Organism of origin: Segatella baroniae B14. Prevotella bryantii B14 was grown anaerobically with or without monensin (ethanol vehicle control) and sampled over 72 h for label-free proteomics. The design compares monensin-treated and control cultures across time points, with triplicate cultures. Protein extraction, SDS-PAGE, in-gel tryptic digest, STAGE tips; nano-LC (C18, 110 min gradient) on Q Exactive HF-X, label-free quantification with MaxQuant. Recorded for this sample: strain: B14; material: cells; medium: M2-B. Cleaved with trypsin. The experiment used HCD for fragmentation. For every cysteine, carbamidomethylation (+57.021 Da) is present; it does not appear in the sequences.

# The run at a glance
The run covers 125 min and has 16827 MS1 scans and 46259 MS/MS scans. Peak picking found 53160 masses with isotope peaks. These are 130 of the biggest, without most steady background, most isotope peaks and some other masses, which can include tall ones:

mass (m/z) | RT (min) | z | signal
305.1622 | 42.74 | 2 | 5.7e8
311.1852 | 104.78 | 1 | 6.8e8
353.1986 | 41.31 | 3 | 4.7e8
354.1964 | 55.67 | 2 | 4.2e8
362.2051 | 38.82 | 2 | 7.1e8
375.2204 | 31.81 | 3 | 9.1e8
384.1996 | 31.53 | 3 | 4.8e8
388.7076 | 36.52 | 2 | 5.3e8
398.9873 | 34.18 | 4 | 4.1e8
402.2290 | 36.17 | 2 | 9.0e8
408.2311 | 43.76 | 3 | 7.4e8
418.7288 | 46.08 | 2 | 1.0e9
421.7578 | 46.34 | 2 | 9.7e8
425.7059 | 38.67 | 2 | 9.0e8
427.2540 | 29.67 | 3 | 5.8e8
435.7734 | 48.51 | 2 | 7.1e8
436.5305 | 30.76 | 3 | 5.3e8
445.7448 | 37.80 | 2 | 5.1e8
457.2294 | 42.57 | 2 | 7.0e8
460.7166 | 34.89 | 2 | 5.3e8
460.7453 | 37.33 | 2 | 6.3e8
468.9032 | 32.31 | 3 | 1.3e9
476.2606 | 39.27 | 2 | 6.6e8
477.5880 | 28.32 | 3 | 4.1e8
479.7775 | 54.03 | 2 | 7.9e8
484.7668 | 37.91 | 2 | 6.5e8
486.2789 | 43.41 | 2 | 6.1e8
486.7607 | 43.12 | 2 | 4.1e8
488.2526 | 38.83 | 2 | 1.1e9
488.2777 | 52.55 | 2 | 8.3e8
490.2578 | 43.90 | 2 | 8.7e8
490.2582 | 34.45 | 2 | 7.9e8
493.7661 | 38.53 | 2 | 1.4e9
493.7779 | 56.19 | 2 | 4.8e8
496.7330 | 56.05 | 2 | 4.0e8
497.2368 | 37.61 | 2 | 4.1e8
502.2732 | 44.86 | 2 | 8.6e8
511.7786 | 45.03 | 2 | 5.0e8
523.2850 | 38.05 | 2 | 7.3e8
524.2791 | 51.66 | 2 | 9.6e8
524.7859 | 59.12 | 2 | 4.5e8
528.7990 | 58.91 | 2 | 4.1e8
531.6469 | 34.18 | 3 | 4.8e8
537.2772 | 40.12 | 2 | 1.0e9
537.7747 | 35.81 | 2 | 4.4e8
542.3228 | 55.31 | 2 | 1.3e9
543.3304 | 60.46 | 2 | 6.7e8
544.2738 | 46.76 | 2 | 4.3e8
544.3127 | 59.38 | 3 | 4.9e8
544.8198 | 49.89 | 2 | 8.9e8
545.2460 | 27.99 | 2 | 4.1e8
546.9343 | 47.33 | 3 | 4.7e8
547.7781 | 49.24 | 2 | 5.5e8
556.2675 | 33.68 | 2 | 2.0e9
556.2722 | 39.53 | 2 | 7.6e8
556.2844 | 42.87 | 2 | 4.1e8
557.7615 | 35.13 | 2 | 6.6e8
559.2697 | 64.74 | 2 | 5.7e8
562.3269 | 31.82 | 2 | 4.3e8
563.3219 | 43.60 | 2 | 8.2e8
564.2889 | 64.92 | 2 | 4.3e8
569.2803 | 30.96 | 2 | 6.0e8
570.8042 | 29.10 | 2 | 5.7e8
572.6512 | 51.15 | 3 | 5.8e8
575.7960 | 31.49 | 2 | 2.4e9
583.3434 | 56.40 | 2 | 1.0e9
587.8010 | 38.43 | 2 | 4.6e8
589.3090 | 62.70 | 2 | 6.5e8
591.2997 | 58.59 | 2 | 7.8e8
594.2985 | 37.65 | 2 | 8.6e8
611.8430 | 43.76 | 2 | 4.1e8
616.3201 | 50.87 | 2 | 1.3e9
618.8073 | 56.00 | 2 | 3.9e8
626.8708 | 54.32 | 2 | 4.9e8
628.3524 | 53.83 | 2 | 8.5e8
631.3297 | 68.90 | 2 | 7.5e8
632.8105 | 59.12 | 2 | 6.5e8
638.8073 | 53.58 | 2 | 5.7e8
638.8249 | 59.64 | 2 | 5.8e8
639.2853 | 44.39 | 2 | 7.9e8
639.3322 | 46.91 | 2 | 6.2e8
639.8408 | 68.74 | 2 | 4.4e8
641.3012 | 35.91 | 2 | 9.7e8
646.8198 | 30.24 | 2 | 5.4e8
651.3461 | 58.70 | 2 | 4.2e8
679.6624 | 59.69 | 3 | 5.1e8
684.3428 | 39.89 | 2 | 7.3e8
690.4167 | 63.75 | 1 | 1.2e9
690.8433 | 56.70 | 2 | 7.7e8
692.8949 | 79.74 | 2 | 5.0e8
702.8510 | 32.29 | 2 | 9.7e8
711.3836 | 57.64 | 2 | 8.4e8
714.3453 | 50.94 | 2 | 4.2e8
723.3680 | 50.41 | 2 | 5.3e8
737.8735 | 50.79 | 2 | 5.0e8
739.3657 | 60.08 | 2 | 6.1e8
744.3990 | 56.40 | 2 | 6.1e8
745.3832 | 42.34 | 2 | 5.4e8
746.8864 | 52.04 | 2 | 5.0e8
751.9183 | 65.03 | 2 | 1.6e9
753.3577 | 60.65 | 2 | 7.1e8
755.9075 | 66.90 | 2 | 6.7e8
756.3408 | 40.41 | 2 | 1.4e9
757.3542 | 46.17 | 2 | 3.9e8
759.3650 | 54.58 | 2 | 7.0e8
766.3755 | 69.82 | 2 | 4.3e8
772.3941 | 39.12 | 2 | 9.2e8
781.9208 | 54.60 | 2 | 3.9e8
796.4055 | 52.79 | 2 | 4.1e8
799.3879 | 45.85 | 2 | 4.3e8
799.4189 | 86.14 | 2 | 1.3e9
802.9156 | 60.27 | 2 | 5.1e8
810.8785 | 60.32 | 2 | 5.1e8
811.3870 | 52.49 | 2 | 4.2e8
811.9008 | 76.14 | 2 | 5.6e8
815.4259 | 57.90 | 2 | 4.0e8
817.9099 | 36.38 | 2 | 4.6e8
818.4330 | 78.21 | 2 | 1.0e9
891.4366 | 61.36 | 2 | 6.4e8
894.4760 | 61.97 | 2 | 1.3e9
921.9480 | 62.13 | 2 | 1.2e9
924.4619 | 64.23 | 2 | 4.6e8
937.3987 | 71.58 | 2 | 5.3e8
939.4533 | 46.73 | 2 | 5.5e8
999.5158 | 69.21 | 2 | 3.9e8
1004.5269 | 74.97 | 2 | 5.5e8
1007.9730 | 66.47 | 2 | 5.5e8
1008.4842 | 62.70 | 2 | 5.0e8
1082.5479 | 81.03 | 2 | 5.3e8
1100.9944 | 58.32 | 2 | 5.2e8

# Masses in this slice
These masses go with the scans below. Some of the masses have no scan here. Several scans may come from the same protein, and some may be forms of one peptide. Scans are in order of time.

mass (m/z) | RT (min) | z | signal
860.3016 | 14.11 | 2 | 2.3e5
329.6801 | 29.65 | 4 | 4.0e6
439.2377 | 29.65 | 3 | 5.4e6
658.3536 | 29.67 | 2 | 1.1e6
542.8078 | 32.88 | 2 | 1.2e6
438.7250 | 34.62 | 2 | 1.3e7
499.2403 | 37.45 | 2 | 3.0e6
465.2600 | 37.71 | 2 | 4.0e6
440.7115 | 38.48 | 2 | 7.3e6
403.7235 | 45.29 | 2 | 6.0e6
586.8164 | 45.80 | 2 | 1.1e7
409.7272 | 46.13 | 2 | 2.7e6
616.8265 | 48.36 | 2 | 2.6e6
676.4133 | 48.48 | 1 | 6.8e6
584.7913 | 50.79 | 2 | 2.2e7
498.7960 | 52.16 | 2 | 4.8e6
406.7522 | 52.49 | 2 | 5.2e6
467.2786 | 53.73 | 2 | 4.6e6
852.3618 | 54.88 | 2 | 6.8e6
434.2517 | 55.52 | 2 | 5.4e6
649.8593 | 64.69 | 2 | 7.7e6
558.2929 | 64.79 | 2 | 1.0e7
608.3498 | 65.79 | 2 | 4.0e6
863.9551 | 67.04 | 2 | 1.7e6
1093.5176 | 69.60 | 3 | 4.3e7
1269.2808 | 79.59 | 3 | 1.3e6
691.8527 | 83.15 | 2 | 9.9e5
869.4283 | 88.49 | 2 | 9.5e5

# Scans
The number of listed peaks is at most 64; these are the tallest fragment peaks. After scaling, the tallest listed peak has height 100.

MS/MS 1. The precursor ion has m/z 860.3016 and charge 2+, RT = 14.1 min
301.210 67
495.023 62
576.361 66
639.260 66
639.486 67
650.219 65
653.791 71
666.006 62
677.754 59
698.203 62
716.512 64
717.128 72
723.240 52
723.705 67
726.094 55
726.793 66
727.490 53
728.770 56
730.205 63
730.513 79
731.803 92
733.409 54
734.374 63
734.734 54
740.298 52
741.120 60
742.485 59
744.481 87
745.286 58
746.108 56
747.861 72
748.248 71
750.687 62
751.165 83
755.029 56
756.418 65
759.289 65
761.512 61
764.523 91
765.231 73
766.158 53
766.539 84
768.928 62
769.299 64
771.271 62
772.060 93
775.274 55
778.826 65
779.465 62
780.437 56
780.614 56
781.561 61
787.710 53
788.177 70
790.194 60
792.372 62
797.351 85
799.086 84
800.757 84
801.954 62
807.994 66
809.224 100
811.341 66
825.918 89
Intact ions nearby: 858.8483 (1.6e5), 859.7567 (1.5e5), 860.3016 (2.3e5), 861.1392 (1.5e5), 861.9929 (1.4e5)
Ion assignments: none made
Candidates: none found

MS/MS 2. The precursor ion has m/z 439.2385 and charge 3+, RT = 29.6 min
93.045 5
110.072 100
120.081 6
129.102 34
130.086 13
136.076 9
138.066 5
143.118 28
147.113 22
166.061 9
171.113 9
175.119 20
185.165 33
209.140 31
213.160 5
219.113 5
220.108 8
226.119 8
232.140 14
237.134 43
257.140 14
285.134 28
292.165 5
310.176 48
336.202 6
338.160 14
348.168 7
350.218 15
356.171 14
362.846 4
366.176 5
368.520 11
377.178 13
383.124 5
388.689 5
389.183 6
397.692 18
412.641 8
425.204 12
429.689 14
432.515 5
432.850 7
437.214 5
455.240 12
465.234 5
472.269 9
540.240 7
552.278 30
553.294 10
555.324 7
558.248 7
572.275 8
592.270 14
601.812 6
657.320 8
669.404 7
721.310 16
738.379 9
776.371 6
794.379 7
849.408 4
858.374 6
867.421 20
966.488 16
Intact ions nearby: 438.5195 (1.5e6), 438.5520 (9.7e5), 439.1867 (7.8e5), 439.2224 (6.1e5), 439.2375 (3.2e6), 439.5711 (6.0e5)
Ion assignments: 110.07 is immonium H; 310.18 is y2; 129.10 is y1-18; 185.17 is a2; 552.28 is y9^2; 147.11 is y1; 867.42 is y7; 966.49 is y8; 350.22 is b3; 130.09 is y1-17; 425.20 is y3; 368.52 is y9^3; 553.29 is y4; 136.08 is immonium Y; 738.38 is y6; 348.17 is internal HVE-18; 336.20 is internal VHV; 601.81 is y10^2; 213.16 is b2; 366.18 is internal HVE; 437.21 is internal HVEA; 292.17 is y2-18; 849.41 is y7-18
Candidates:
  IVHVEANKDYK | 99%
Source protein: Xyl3C (D5KJA5, Segatella baroniae)

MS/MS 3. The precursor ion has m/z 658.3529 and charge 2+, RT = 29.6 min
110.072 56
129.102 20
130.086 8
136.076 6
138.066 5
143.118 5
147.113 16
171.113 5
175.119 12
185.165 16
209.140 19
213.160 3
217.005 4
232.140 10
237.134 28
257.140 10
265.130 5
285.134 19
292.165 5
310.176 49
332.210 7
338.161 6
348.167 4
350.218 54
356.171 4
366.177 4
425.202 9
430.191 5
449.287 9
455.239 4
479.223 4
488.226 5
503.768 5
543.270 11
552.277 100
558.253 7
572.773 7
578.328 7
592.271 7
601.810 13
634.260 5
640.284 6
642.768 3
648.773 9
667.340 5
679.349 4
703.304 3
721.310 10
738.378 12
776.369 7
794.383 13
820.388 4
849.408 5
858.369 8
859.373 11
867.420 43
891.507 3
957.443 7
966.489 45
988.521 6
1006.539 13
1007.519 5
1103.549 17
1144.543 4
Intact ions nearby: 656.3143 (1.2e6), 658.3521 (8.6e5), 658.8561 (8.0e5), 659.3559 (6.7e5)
Same neutral mass as scan 2, in a different charge state and at about the same time. Shared peaks include scan 2's y1, y2, y3, y6, y7, y8, y9^2 and y10^2.
Ion assignments: 552.28 is y9^2; 110.07 is immonium H; 350.22 is b3; 310.18 is y2; 966.49 is y8; 867.42 is y7; 237.13 is internal VH; 129.10 is y1-18; 209.14 is internal VH-28; 1103.55 is y9; 185.17 is a2; 147.11 is y1; 1006.54 is b9; 601.81 is y10^2; 738.38 is y6; 543.27 is y9-18^2; 425.20 is y3; 449.29 is b4; 130.09 is y1-17; 332.21 is b3-18; 578.33 is b5; 988.52 is b9-18; 136.08 is immonium Y; 849.41 is y7-18; 667.34 is y5; 503.77 is b9^2; 292.17 is y2-18; 366.18 is internal HVE; 348.17 is internal HVE-18; 213.16 is b2; 891.51 is b8
Candidates:
  IVHVEANKDYK | 99%
Source protein: Xyl3C (D5KJA5, Segatella baroniae)

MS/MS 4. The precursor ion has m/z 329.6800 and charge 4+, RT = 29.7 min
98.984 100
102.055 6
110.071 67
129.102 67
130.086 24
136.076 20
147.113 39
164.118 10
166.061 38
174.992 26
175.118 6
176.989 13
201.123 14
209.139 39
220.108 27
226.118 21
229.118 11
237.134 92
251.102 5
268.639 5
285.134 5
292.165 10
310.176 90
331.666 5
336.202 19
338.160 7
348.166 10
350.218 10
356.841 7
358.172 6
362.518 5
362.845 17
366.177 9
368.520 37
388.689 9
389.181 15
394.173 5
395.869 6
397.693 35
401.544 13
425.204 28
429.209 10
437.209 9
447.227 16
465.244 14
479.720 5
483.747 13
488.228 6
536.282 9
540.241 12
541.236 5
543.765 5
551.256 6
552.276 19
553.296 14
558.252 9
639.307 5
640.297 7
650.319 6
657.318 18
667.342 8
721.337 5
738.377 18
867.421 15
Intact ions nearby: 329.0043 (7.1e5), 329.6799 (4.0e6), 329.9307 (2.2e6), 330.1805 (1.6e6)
The same neutral mass as scan 3, at another charge and at about the same time. Shared peaks include that scan's b3, y1, y2, y3, y5, y6, y7 and y9^2.
Ion assignments: 310.18 is y2; 129.10 is y1-18; 110.07 is immonium H; 147.11 is y1; 368.52 is y9^3; 425.20 is y3; 130.09 is y1-17; 136.08 is immonium Y; 552.28 is y9^2; 336.20 is internal VHV; 738.38 is y6; 867.42 is y7; 465.24 is internal VHVE; 553.30 is y4; 483.75 is y8^2; 401.54 is y10^3; 348.17 is internal HVE-18; 429.21 is internal ANKD; 350.22 is b3; 292.17 is y2-18; 366.18 is internal HVE; 667.34 is y5; 650.32 is y5-17; 102.06 is immonium E; 358.17 is internal NKD; 543.77 is y9-17^2; 268.64 is y4-17^2
Candidates:
  IVHVEANKDYK | 99%
Source protein: Xyl3C (D5KJA5, Segatella baroniae)

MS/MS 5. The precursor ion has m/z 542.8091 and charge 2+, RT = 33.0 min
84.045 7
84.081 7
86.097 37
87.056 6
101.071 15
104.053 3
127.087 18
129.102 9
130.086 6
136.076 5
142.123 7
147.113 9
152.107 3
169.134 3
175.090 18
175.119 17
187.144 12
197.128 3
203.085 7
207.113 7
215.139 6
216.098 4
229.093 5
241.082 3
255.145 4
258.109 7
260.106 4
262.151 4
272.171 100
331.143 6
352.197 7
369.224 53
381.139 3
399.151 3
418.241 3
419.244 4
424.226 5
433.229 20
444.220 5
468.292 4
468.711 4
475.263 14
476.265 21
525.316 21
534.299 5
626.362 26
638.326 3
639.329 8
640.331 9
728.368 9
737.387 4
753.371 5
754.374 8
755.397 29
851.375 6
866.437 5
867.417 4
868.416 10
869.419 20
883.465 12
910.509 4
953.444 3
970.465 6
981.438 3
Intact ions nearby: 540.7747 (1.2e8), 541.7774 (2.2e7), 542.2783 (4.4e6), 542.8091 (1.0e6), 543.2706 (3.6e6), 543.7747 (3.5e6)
Ion assignments: 86.10 is immonium L/I; 129.10 is y1-18; 728.37 is b7; 147.11 is y1; 84.08 is immonium K-17; 87.06 is immonium N; 130.09 is y1-17; 444.22 is b4; 534.30 is precursor-17^2; 910.51 is y9-18
Candidates:
  RTADINGPIK | 90%
Source protein: Xyl3C (D5KJA5, Segatella baroniae)
Probably co-isolated: AMQETGVPPR/2 at m/z 543.27, with 175.12 is y1; 203.09 is b2; 272.17 is y2; 331.14 is b3; 369.22 is y3; 468.29 is y4; 525.32 is y5; 626.36 is y6; 883.47 is y8

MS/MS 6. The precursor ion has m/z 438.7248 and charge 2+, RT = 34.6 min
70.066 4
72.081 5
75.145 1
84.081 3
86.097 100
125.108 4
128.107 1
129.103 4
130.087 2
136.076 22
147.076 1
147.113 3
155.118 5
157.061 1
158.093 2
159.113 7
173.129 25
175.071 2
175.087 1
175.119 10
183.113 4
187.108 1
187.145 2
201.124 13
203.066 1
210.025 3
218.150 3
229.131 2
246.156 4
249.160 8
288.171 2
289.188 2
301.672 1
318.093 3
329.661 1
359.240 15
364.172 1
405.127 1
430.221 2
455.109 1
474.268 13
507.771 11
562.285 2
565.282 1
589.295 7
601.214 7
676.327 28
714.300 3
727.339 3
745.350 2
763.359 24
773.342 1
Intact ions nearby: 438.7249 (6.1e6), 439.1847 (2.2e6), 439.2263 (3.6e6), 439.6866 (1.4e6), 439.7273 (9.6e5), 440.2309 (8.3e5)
Ion assignments: 86.10 is immonium L/I; 676.33 is y6; 173.13 is a2; 763.36 is y7; 359.24 is y3; 474.27 is y4; 201.12 is b2; 175.12 is y1; 589.30 is y5; 183.11 is b2-18; 246.16 is y2; 318.09 is internal SDD; 745.35 is y7-18; 229.13 is y2-17; 175.07 is internal SS; 158.09 is y1-17; 157.06 is internal SS-18; 147.08 is internal SS-28; 405.13 is internal SSDD; 203.07 is internal SD; 329.66 is y6-18^2
Candidates:
  LSSDDLAR | 99%
Source protein: Xyl3C (D5KJA5, Segatella baroniae)

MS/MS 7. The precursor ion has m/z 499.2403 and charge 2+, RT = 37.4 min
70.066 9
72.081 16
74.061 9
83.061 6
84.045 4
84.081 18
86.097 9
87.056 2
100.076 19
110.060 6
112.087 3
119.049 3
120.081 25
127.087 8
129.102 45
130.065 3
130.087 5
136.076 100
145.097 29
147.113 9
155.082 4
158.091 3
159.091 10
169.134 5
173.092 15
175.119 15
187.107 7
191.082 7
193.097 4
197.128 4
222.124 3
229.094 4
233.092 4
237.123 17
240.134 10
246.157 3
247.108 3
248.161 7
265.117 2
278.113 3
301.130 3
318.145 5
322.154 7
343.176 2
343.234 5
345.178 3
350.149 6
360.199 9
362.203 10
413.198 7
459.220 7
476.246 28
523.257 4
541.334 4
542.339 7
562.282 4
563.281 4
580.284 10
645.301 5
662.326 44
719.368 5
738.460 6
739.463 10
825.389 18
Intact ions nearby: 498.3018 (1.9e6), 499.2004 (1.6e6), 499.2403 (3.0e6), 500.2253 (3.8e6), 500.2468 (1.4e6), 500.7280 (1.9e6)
Ion assignments: 136.08 is immonium Y; 129.10 is y1-18; 662.33 is y5; 145.10 is a2; 476.25 is y4; 825.39 is y6; 84.08 is immonium K-17; 237.12 is internal TY-28; 173.09 is b2; 362.20 is y3; 159.09 is immonium W; 74.06 is immonium T; 147.11 is y1; 322.15 is internal YW-28; 459.22 is y4-17; 413.20 is y6^2; 248.16 is y2; 350.15 is internal YW; 645.30 is y5-17; 130.09 is y1-17; 318.15 is b3-18; 229.09 is internal NN; 155.08 is b2-18; 301.13 is internal WN; 345.18 is y3-17; 247.11 is internal TY-18; 87.06 is immonium N; 265.12 is internal TY
Candidates:
  ATYWNNTK | 99%
Source protein: Xyl3C (D5KJA5, Segatella baroniae)

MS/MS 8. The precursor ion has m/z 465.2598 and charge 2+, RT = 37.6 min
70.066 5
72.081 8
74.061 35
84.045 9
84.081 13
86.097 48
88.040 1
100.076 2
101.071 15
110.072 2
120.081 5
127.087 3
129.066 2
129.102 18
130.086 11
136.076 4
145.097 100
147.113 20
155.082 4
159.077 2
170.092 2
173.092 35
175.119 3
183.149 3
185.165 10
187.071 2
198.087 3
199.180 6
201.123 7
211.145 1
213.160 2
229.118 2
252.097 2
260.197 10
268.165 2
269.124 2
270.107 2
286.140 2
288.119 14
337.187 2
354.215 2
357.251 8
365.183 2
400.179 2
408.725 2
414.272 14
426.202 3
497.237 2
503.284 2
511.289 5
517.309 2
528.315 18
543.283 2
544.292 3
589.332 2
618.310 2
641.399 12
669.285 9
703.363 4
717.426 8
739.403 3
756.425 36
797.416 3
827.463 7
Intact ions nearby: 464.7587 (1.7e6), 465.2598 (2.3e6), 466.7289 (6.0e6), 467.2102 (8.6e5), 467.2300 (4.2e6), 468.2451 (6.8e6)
Ion assignments: 145.10 is a2; 86.10 is immonium L/I; 756.43 is y7; 173.09 is b2; 74.06 is a1; 147.11 is y1; 129.10 is y1-18; 528.32 is y5; 288.12 is b3; 414.27 is y4; 84.08 is immonium K-17; 641.40 is y6; 130.09 is y1-17; 260.20 is y2; 357.25 is y3; 827.46 is y8; 201.12 is internal DI-28; 70.07 is immonium P; 511.29 is y5-17; 155.08 is b2-18; 739.40 is y7-17; 183.15 is internal PI-28; 229.12 is internal DI; 497.24 is b5-18; 270.11 is b3-18; 187.07 is internal AD; 269.12 is internal NGP; 159.08 is internal AD-28; 268.17 is internal GPI; 88.04 is immonium D; 211.15 is internal PI
Candidates:
  TADINGPIK via the M+1 peak | 99%
Source protein: Xyl3C (D5KJA5, Segatella baroniae)

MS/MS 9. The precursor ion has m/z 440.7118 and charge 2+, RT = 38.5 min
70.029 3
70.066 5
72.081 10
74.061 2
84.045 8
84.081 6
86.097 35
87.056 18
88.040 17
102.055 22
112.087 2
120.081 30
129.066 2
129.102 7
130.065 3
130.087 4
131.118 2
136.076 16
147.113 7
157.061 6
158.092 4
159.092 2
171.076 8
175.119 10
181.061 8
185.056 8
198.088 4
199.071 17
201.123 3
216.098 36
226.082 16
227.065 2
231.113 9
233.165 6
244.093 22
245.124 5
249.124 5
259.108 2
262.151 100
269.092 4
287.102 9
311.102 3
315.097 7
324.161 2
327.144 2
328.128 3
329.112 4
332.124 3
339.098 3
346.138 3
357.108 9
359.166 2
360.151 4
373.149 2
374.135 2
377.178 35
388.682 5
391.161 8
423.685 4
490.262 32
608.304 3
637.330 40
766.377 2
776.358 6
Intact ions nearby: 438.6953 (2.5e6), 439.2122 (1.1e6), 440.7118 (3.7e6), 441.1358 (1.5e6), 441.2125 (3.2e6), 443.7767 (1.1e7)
Ion assignments: 262.15 is y2; 637.33 is y5; 216.10 is a2; 86.10 is immonium L/I; 377.18 is y3; 490.26 is y4; 120.08 is immonium F; 244.09 is b2; 102.06 is immonium E; 87.06 is a1; 88.04 is immonium D; 226.08 is b2-18; 175.12 is y1; 391.16 is b3; 84.05 is immonium E-18; 245.12 is y2-17; 158.09 is y1-17; 360.15 is y3-17; 766.38 is y6; 374.14 is b3-17; 227.07 is b2-17; 359.17 is y3-18; 112.09 is immonium R-17; 373.15 is b3-18
Candidates:
  NEFIDSR | 99%
Source protein: Xyl3C (D5KJA5, Segatella baroniae)

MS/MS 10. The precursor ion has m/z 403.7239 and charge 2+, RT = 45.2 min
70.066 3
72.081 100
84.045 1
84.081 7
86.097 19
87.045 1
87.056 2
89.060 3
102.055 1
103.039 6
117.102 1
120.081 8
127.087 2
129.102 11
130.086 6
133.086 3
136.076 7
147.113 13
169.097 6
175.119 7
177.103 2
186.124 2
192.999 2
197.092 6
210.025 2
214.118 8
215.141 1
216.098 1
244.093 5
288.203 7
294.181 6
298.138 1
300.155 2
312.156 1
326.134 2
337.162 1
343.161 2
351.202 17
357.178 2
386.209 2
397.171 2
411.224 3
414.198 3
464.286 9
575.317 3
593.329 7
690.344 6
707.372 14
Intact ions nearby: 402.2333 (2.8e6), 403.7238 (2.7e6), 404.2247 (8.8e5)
Ion assignments: 72.08 is immonium V; 86.10 is immonium L/I; 351.20 is y3; 707.37 is y6; 147.11 is y1; 129.10 is y1-18; 464.29 is y4; 214.12 is b2; 120.08 is immonium F; 593.33 is y5; 84.08 is immonium K-17; 294.18 is y2; 690.34 is y6-17; 130.09 is y1-17; 197.09 is b2-17; 244.09 is internal NE; 575.32 is y5-18; 414.20 is internal NELG; 357.18 is internal NEL; 186.12 is a2; 87.06 is immonium N; 326.13 is b3-17; 300.16 is internal ELG; 343.16 is b3; 216.10 is internal NE-28; 102.06 is immonium E; 84.05 is immonium E-18
Candidates:
  VNELGFK | 99%
Source protein: Xyl3C (D5KJA5, Segatella baroniae)

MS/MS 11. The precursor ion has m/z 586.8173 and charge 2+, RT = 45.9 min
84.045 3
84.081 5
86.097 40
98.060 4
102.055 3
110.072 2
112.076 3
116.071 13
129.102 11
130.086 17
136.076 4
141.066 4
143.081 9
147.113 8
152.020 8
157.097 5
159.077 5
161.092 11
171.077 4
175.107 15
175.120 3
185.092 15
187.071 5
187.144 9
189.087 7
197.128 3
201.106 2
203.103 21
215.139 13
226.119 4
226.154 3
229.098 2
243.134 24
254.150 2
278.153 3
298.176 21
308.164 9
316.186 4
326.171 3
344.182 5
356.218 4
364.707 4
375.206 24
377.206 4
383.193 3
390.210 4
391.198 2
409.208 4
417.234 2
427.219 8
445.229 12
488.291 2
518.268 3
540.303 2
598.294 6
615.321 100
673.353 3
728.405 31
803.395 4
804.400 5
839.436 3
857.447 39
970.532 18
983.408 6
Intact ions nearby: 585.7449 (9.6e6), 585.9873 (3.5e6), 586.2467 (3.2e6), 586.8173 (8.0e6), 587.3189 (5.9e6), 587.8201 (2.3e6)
Ion assignments: 615.32 is y5; 86.10 is immonium L/I; 857.45 is y7; 728.41 is y6; 243.13 is internal IE; 298.18 is b3-18; 203.10 is b2; 970.53 is y8; 185.09 is b2-18; 175.11 is a2; 215.14 is internal TI; 445.23 is b4; 308.16 is y5^2; 187.14 is internal TI-28; 427.22 is b4-18; 598.29 is y5-17; 344.18 is internal TIE; 316.19 is b3; 390.21 is y3; 364.71 is y6^2; 356.22 is internal IEL; 226.12 is internal PQ; 518.27 is y4; 175.12 is y1; 839.44 is y7-18; 102.06 is immonium E; 84.05 is immonium E-18; 326.17 is internal TIE-18; 197.13 is internal TI-18; 417.23 is a4; 540.30 is b5-18
Candidates:
  TTIELPQSQR | 99%
Source protein: Xyl3C (D5KJA5, Segatella baroniae)

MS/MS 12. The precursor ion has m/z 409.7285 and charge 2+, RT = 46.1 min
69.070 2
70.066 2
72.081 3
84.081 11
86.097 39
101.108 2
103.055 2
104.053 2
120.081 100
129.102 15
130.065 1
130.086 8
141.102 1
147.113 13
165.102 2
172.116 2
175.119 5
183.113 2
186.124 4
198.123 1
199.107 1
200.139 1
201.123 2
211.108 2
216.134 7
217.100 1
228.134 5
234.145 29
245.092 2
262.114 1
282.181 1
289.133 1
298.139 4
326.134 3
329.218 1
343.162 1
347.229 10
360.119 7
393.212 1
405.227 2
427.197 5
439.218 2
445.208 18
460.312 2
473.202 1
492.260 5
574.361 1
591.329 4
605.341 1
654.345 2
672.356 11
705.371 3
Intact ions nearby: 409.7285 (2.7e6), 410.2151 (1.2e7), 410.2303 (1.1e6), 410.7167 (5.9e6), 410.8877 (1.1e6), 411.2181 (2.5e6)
Ion assignments: 86.10 is immonium L/I; 492.26 is y4; 228.13 is b2; 175.12 is y1; 591.33 is y5; 72.08 is immonium V; 705.37 is y6; 104.05 is immonium M; 211.11 is b2-17; 405.23 is y3; 289.13 is y2-17; 200.14 is a2
Candidates:
  INVSVMR | 90%
Source protein: Xyl3C (D5KJA5, Segatella baroniae)

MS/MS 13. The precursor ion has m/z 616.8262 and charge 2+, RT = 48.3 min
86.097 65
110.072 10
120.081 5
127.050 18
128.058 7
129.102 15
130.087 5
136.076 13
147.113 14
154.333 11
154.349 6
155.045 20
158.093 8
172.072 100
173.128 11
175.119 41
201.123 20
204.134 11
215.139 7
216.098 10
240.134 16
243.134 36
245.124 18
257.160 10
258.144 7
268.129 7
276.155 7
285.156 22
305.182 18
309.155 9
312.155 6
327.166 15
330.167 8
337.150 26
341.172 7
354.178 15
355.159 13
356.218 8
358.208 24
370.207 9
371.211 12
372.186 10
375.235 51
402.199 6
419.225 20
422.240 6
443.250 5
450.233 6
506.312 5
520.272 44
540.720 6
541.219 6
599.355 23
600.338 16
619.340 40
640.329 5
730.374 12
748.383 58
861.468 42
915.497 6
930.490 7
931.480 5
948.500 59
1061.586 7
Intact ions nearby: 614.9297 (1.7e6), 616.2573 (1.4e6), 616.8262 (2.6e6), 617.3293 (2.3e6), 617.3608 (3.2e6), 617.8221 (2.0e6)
Ion assignments: 172.07 is b2; 86.10 is immonium L/I; 948.50 is y9; 748.38 is y7; 520.27 is y5; 861.47 is y8; 619.34 is y6; 243.13 is internal LE; 285.16 is b3; 155.05 is b2-17; 201.12 is internal LS; 419.23 is y4; 305.18 is y3; 129.10 is y1-18; 354.18 is b4-18; 147.11 is y1; 355.16 is b4-17; 730.37 is y7-18; 173.13 is internal LS-28; 204.13 is y2; 257.16 is a3; 216.10 is internal TN; 372.19 is b4; 330.17 is internal SLE; 215.14 is internal LE-28; 930.49 is y9-18; 1061.59 is y10; 268.13 is b3-17; 402.20 is y4-17; 312.16 is internal SLE-18; 443.25 is internal LSLE; 931.48 is y9-17; 130.09 is y1-17
Candidates:
  GNLSLEVTNTGK | 99%
Source protein: Xyl3C (D5KJA5, Segatella baroniae)

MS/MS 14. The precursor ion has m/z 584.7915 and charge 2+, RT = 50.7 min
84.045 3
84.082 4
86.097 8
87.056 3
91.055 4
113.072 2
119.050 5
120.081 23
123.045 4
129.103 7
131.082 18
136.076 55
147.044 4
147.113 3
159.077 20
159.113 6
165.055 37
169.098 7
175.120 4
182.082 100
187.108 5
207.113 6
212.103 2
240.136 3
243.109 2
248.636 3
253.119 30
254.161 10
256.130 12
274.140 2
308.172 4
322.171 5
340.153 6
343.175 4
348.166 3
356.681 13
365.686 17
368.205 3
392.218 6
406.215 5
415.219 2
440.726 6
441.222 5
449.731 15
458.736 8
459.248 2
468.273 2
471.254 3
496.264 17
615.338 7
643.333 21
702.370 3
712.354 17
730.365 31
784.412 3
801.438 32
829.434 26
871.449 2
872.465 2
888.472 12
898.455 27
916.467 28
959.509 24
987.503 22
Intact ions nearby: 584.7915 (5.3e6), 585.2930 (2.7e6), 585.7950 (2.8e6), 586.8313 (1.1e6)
Ion assignments: none made
Candidates: no reliable match

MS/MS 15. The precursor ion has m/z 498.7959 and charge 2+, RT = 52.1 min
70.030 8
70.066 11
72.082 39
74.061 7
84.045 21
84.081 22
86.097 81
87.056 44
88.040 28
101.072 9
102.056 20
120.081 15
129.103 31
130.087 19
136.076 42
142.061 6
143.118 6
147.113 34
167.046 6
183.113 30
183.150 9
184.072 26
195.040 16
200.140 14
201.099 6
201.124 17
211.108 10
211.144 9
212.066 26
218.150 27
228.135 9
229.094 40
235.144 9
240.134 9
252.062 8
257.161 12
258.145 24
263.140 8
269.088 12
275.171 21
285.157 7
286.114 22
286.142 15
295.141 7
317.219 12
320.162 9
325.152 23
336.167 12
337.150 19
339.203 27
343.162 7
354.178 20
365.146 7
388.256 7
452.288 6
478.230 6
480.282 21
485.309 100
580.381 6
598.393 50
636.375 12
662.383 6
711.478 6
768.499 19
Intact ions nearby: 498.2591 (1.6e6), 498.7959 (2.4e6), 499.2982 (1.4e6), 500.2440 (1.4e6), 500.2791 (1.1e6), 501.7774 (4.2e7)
Ion assignments: 485.31 is y4; 86.10 is immonium L/I; 598.39 is y5; 87.06 is a1; 229.09 is b2; 147.11 is y1; 129.10 is y1-18; 339.20 is internal PLQ; 212.07 is b2-17; 258.15 is y2-17; 286.11 is b3; 84.08 is immonium K-17; 275.17 is y2; 84.05 is immonium Q-17; 768.50 is y7; 130.09 is y1-17; 257.16 is y2-18; 269.09 is b3-17; 70.07 is immonium P; 211.14 is internal LP; 101.07 is immonium Q; 183.15 is internal LP-28; 388.26 is y3; 285.16 is internal NGI; 711.48 is y6; 201.10 is a2; 452.29 is internal LPLQ
Candidates:
  NNGILPLQK | 99%
Source protein: Xyl3C (D5KJA5, Segatella baroniae)

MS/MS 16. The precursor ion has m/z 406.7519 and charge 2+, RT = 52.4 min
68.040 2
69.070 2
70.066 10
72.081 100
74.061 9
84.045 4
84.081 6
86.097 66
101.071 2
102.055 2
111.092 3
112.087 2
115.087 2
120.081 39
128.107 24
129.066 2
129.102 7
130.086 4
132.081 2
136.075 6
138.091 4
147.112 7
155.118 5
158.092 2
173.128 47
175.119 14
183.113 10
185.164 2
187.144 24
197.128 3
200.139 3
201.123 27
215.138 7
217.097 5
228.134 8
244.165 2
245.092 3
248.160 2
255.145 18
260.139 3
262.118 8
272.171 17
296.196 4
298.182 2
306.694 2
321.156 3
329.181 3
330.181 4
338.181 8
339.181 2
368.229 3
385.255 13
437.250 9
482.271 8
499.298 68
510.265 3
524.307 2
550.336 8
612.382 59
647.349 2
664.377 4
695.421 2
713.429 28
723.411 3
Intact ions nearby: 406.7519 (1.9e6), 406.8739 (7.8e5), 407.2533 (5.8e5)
Ion assignments: 72.08 is immonium V; 499.30 is y4; 86.10 is immonium L/I; 612.38 is y5; 173.13 is a2; 713.43 is y6; 201.12 is b2; 187.14 is internal TI-28; 255.15 is y2-17; 272.17 is y2; 175.12 is y1; 385.26 is y3; 70.07 is immonium P; 183.11 is b2-18; 74.06 is immonium T; 228.13 is internal IN; 482.27 is y4-17; 215.14 is internal TI; 296.20 is b3-18; 329.18 is internal TIN; 197.13 is internal TI-18; 200.14 is internal IN-28; 368.23 is y3-17; 112.09 is immonium R-17; 298.18 is y5-17^2; 306.69 is y5^2; 695.42 is y6-18; 524.31 is b5-17; 158.09 is y1-17
Candidates:
  VTINLPR | 99%
Source protein: Xyl3C (D5KJA5, Segatella baroniae)

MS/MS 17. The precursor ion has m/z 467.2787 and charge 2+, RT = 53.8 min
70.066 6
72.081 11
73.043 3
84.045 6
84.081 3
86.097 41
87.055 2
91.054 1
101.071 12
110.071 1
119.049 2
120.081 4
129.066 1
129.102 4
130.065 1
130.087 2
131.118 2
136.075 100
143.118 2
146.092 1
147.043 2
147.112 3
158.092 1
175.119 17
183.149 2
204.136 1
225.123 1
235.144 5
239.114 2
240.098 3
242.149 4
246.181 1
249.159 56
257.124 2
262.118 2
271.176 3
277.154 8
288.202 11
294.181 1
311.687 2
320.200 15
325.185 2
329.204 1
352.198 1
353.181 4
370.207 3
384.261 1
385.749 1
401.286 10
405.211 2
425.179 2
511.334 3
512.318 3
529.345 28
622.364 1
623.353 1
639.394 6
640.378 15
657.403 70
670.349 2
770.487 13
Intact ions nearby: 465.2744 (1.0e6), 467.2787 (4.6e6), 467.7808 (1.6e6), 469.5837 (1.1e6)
Ion assignments: 136.08 is immonium Y; 657.40 is y5; 249.16 is a2; 86.10 is immonium L/I; 529.35 is y4; 175.12 is y1; 640.38 is y5-17; 770.49 is y6; 101.07 is immonium Q; 288.20 is y2; 401.29 is y3; 277.15 is b2; 84.05 is immonium Q-17; 242.15 is internal LQ; 512.32 is y4-17; 271.18 is y2-17; 511.33 is y4-18; 370.21 is internal LQQ; 257.12 is internal QQ; 405.21 is b3; 158.09 is y1-17; 329.20 is y5^2; 385.75 is y6^2; 384.26 is y3-17
Candidates:
  YLQQILR | 99%
Source protein: Xyl3C (D5KJA5, Segatella baroniae)

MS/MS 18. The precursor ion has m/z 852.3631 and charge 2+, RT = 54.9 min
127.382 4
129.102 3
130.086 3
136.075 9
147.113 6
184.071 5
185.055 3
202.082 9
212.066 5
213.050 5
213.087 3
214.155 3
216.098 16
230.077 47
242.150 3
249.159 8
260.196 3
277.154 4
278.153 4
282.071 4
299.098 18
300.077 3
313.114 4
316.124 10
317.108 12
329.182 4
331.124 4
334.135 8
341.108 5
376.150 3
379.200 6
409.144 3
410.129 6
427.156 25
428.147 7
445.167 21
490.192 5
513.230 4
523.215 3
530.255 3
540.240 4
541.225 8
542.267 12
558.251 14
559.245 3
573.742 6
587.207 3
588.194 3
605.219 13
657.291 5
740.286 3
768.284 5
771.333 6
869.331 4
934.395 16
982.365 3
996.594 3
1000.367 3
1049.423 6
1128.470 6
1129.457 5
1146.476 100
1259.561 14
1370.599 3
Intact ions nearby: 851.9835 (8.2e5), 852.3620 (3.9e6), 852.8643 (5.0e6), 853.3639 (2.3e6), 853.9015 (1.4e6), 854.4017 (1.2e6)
Ion assignments: 1146.48 is y9; 230.08 is b2; 427.16 is b4-18; 445.17 is b4; 299.10 is b3-18; 934.40 is y7; 216.10 is internal SQ; 558.25 is b5; 1259.56 is y10; 605.22 is internal PDYND; 542.27 is y4; 317.11 is b3; 136.08 is immonium Y; 202.08 is a2; 541.23 is b5-17; 379.20 is y3; 771.33 is y6; 1128.47 is y9-18; 573.74 is y9^2; 147.11 is y1; 1049.42 is y8; 657.29 is y5; 1129.46 is y9-17; 490.19 is internal PDYN; 213.05 is b2-17; 768.28 is internal PDYNDY; 212.07 is b2-18; 278.15 is y2; 329.18 is internal SQL; 331.12 is internal DSQ; 313.11 is internal DSQ-18; 540.24 is b5-18; 129.10 is y1-18; 130.09 is y1-17; 213.09 is internal PD; 530.26 is a5; 214.16 is internal QL-28; 242.15 is internal QL; 1370.60 is y11-17; 376.15 is internal PDY
Candidates:
  NDSQLPDYNDYTMK | 99%
Source protein: Xyl3C (D5KJA5, Segatella baroniae)

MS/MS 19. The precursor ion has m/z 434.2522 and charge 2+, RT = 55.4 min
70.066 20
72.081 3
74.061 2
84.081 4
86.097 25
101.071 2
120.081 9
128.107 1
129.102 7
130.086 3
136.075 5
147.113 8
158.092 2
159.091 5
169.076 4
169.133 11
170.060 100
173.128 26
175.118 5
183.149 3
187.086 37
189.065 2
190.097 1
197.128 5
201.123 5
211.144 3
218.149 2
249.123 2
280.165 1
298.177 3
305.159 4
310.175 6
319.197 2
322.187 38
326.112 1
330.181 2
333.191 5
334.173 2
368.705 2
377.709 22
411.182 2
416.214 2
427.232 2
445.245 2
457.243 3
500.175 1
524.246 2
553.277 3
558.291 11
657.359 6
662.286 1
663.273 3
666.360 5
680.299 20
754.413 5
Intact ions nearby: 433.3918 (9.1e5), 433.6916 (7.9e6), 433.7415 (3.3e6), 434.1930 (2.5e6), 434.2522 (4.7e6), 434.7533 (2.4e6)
Ion assignments: 86.10 is immonium L/I; 377.71 is y6^2; 70.07 is immonium P; 558.29 is y4; 120.08 is immonium F; 147.11 is y1; 129.10 is y1-18; 310.18 is y2; 657.36 is y5; 754.41 is y6; 136.08 is immonium Y; 84.08 is immonium K-17; 130.09 is y1-17; 72.08 is immonium V; 183.15 is a2; 457.24 is y3; 211.14 is b2; 298.18 is internal PVT; 74.06 is immonium T; 445.25 is internal PVTF; 368.71 is y6-18^2; 280.17 is internal PVT-18
Candidates:
  LPVTFYK | 99%
Source protein: Xyl3C (D5KJA5, Segatella baroniae)

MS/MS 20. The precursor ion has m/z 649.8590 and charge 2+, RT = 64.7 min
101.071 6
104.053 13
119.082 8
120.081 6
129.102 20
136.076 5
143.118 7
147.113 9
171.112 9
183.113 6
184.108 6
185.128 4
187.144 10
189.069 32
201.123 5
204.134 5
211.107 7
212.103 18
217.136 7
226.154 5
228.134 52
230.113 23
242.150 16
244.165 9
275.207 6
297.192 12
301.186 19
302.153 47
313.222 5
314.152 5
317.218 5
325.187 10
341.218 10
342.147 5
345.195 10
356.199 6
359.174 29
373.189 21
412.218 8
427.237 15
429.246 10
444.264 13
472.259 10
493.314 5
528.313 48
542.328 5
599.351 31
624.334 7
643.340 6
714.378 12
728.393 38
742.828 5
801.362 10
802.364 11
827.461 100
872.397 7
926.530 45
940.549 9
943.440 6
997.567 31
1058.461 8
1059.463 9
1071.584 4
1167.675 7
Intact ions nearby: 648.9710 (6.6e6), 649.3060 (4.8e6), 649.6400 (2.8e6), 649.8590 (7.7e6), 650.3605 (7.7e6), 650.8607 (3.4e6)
Ion assignments: 827.46 is y8; 302.15 is b3; 926.53 is y9; 728.39 is y7; 189.07 is b2; 997.57 is y10; 599.35 is y6; 373.19 is b4; 129.10 is y1-18; 301.19 is y3; 242.15 is internal LQ; 104.05 is immonium M; 444.26 is a5; 472.26 is b5; 341.22 is internal GLAV; 345.20 is a4; 429.25 is y4; 147.11 is y1; 171.11 is internal GL; 244.17 is y2; 412.22 is y4-17; 1167.68 is y12; 143.12 is internal GL-28; 101.07 is immonium Q; 542.33 is y5; 226.15 is y2-18; 185.13 is internal LA
Candidates:
  MGLAVVEGLQGPK | 99%
Source protein: Xyl3C (D5KJA5, Segatella baroniae)

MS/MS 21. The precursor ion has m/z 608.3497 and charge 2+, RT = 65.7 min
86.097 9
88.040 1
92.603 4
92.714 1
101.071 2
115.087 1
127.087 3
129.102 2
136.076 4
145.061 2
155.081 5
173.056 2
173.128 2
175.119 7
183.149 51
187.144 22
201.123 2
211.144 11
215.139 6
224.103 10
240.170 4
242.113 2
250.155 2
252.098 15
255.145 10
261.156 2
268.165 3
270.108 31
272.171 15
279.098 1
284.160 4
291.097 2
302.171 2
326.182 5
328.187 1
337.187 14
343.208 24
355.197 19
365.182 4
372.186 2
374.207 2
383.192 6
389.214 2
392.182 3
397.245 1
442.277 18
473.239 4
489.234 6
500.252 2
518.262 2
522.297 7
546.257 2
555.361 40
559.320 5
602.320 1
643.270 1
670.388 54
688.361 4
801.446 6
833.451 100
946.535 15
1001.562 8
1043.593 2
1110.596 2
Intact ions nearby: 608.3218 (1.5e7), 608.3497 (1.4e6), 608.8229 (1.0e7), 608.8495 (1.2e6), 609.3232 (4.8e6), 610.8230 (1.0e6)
Ion assignments: 187.14 is a2; 86.10 is immonium L/I; 1001.56 is y9; 215.14 is b2; 801.45 is y7; 559.32 is y5; 688.36 is y6; 284.16 is b3-18; 302.17 is b3; 101.07 is immonium Q; 372.19 is y3-17; 261.16 is y2; 389.21 is y3; 129.10 is y1-18; 397.25 is b4-18
Candidates:
  TISILEGLQNK | 90%
Source protein: Xyl3C (D5KJA5, Segatella baroniae)
Probably co-isolated: DGPIYDLVAPR/2 at m/z 608.32, with 173.06 is b2; 175.12 is y1; 270.11 is b3; 272.17 is y2; 343.21 is y3; 383.19 is b4; 442.28 is y4; 546.26 is b5; 555.36 is y5; 670.39 is y6; 833.45 is y7; 946.54 is y8; 1043.59 is y9

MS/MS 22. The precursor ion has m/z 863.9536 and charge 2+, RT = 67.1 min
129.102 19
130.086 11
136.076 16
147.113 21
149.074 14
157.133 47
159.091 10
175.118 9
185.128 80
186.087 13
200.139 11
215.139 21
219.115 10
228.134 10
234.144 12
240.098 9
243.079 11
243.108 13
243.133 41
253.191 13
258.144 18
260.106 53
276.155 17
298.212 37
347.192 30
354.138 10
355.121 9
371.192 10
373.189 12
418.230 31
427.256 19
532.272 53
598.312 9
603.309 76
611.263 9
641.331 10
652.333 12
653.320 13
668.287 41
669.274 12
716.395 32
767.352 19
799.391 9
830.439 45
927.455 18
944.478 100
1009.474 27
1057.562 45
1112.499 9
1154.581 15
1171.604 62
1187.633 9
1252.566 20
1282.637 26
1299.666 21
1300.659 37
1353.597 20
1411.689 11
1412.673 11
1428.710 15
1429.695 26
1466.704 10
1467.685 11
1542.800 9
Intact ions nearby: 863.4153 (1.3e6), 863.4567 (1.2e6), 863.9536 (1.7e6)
Ion assignments: none made
Candidates: not identified
Some peaks fit a peptide that may have been co-isolated: ALLEQNLNNLANAAEK/2 at m/z 863.46, with 147.11 is y1; 185.13 is b2; 276.16 is y2; 298.21 is b3; 347.19 is y3; 418.23 is y4; 427.26 is b4; 532.27 is y5; 603.31 is y6; 716.40 is y7; 830.44 is y8; 944.48 is y9; 1057.56 is y10; 1171.60 is y11; 1299.67 is y12; 1428.71 is y13

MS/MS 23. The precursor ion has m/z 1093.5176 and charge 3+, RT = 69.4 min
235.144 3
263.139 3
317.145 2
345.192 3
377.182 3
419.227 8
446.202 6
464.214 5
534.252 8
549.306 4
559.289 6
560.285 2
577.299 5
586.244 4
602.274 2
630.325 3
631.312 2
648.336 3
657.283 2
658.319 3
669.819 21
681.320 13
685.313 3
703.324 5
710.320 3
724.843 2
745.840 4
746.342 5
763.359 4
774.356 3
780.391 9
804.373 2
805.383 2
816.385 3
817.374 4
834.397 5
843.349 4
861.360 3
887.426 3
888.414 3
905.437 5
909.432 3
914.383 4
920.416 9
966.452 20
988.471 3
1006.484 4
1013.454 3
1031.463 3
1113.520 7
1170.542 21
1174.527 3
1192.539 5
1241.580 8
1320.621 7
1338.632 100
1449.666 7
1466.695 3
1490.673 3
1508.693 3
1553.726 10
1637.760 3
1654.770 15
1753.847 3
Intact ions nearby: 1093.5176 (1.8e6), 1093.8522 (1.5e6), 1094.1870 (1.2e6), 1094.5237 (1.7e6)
Ion assignments: none made
Candidates: unknown

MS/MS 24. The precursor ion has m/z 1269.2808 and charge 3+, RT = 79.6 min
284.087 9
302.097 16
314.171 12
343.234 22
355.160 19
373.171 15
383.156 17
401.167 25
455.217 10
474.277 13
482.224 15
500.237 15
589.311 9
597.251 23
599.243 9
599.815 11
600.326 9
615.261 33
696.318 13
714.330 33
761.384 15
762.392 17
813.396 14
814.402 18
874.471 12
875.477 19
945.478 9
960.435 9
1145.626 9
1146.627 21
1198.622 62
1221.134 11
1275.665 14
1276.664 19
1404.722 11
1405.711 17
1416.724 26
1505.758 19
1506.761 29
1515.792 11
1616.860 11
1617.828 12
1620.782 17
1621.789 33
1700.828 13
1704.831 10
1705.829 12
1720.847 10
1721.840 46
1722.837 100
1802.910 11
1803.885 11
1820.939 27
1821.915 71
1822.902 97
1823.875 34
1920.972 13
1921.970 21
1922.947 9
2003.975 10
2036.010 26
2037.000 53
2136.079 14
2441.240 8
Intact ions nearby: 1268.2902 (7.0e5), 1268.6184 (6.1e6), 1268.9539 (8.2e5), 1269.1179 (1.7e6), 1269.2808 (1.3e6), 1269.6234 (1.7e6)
Ion assignments: 1198.62 is y11; 1506.76 is y29-18^2; 1416.72 is y13; 814.40 is y7-17; 1700.83 is y33^2; 599.82 is y11^2; 1616.86 is y15; 1221.13 is y24^2; 1515.79 is y14; 2003.98 is y20; 589.31 is y5; 945.48 is y8; 2441.24 is y24
Candidates:
  MNGTPATTMDITEPINLSN[Deamidated]GGATVFAPGVNLEHFSAK via the M+2 peak | 85%
  none of these | 15%
Source protein: Xyl3C (D5KJA5, Segatella baroniae)

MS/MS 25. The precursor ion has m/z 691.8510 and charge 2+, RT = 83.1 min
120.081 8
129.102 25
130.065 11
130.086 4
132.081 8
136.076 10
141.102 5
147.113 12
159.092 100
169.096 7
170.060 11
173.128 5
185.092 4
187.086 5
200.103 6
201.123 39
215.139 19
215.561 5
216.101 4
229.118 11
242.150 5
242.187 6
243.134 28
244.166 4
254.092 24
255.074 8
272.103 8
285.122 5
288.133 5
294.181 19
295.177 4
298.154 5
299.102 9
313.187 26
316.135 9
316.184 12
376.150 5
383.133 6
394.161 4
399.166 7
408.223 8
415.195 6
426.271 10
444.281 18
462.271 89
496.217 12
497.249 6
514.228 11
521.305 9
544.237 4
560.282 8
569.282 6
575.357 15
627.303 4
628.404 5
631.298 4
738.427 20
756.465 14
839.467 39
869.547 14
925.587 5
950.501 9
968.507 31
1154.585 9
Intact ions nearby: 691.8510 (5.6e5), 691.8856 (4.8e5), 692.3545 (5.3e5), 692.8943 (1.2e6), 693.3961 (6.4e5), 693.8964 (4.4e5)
Ion assignments: 159.09 is immonium W; 462.27 is y4; 201.12 is a2; 839.47 is y7; 968.51 is y8; 129.10 is y1-18; 294.18 is y2; 575.36 is y5; 147.11 is y1; 229.12 is b2; 136.08 is immonium Y; 950.50 is y8-18; 1154.59 is y9; 120.08 is immonium F; 169.10 is internal PA; 415.20 is b3; 569.28 is y9-17^2; 376.15 is internal ETY-18; 141.10 is internal PA-28; 544.24 is b4; 130.09 is y1-17; 394.16 is internal ETY
Candidates:
  DLWETYLPAFK | 99%
Source protein: Xyl3C (D5KJA5, Segatella baroniae)

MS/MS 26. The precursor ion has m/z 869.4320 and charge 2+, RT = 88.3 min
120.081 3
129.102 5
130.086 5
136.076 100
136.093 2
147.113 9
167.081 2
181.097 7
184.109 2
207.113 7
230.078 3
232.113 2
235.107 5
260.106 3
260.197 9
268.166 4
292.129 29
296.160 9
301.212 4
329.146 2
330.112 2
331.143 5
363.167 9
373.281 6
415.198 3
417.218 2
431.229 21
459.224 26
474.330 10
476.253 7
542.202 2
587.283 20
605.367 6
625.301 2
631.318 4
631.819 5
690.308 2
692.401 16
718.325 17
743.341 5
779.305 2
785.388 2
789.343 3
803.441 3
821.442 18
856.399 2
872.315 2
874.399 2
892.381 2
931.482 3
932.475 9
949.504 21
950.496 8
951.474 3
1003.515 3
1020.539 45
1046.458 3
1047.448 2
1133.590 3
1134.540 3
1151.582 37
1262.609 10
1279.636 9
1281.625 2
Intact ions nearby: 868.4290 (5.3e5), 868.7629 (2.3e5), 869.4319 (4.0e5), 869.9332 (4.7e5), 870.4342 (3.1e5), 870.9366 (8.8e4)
Ion assignments: 136.08 is immonium Y; 1020.54 is y9; 1151.58 is y10; 292.13 is internal YQ; 459.22 is b4; 949.50 is y8; 431.23 is a4; 587.28 is b5; 821.44 is y7; 718.33 is b6; 692.40 is y6; 474.33 is y4; 1262.61 is y11-17; 932.48 is y8-17; 363.17 is internal AYQ; 296.16 is b3; 260.20 is y2; 1279.64 is y11; 147.11 is y1; 476.25 is internal LAYQ; 207.11 is b2-18; 373.28 is y3; 605.37 is y5; 129.10 is y1-18; 235.11 is internal AY; 631.82 is y11-18^2 isotope; 130.09 is y1-17; 331.14 is internal QMA; 631.32 is y11-18^2; 268.17 is a3; 1003.52 is y9-17; 931.48 is y8-18; 1046.46 is b9; 803.44 is y7-18; 260.11 is internal QM; 329.15 is internal AQE; 232.11 is internal QM-28
Candidates:
  [Gln->pyro-Glu]-QLAYQMAQESMTLLK | 99%
Source protein: Xyl3C (D5KJA5, Segatella baroniae)

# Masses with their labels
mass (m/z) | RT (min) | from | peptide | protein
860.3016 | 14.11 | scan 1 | not assigned | -
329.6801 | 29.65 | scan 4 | IVHVEANKDYK | Xyl3C (D5KJA5)
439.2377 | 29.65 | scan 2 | IVHVEANKDYK | Xyl3C (D5KJA5)
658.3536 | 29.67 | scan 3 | IVHVEANKDYK | Xyl3C (D5KJA5)
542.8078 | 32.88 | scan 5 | RTADINGPIK | Xyl3C (D5KJA5)
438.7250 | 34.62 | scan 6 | LSSDDLAR | Xyl3C (D5KJA5)
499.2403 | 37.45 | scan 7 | ATYWNNTK | Xyl3C (D5KJA5)
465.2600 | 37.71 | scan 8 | TADINGPIK via the M+1 peak | Xyl3C (D5KJA5)
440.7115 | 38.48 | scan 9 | NEFIDSR | Xyl3C (D5KJA5)
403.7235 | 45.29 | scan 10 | VNELGFK | Xyl3C (D5KJA5)
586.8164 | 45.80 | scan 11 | TTIELPQSQR | Xyl3C (D5KJA5)
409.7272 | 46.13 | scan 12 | INVSVMR | Xyl3C (D5KJA5)
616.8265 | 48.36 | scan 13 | GNLSLEVTNTGK | Xyl3C (D5KJA5)
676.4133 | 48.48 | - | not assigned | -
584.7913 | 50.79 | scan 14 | not assigned | -
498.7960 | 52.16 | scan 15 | NNGILPLQK | Xyl3C (D5KJA5)
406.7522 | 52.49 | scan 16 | VTINLPR | Xyl3C (D5KJA5)
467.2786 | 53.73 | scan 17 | YLQQILR | Xyl3C (D5KJA5)
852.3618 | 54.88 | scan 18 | NDSQLPDYNDYTMK | Xyl3C (D5KJA5)
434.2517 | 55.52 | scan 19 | LPVTFYK | Xyl3C (D5KJA5)
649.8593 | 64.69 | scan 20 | MGLAVVEGLQGPK | Xyl3C (D5KJA5)
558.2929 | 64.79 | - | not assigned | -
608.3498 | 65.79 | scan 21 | TISILEGLQNK | Xyl3C (D5KJA5)
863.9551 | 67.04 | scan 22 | not assigned | -
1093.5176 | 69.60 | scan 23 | not assigned | -
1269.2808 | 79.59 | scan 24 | MNGTPATTMDITEPINLSN[Deamidated]GGATVFAPGVNLEHFSAK via the M+2 peak | Xyl3C (D5KJA5)
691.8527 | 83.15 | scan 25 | DLWETYLPAFK | Xyl3C (D5KJA5)
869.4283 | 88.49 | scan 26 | [Gln->pyro-Glu]-QLAYQMAQESMTLLK | Xyl3C (D5KJA5)

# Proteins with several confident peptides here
- Scans 2, 3, 4, 5, 6, 7, 8, 9, 10, 11, 12, 13, 15, 16, 17, 18, 19, 20, 21, 24, 25 and 26: 20 peptides of Xyl3C (D5KJA5, Segatella baroniae). These scans cover residues 164-176, 212-222, 251-257, 325-331, 365-388, 416-426, 441-447, 462-506, 523-530, 554-564, 620-626, 631-640, 703-723, 759-770, 783-792 and 810-816 of its 857 residues.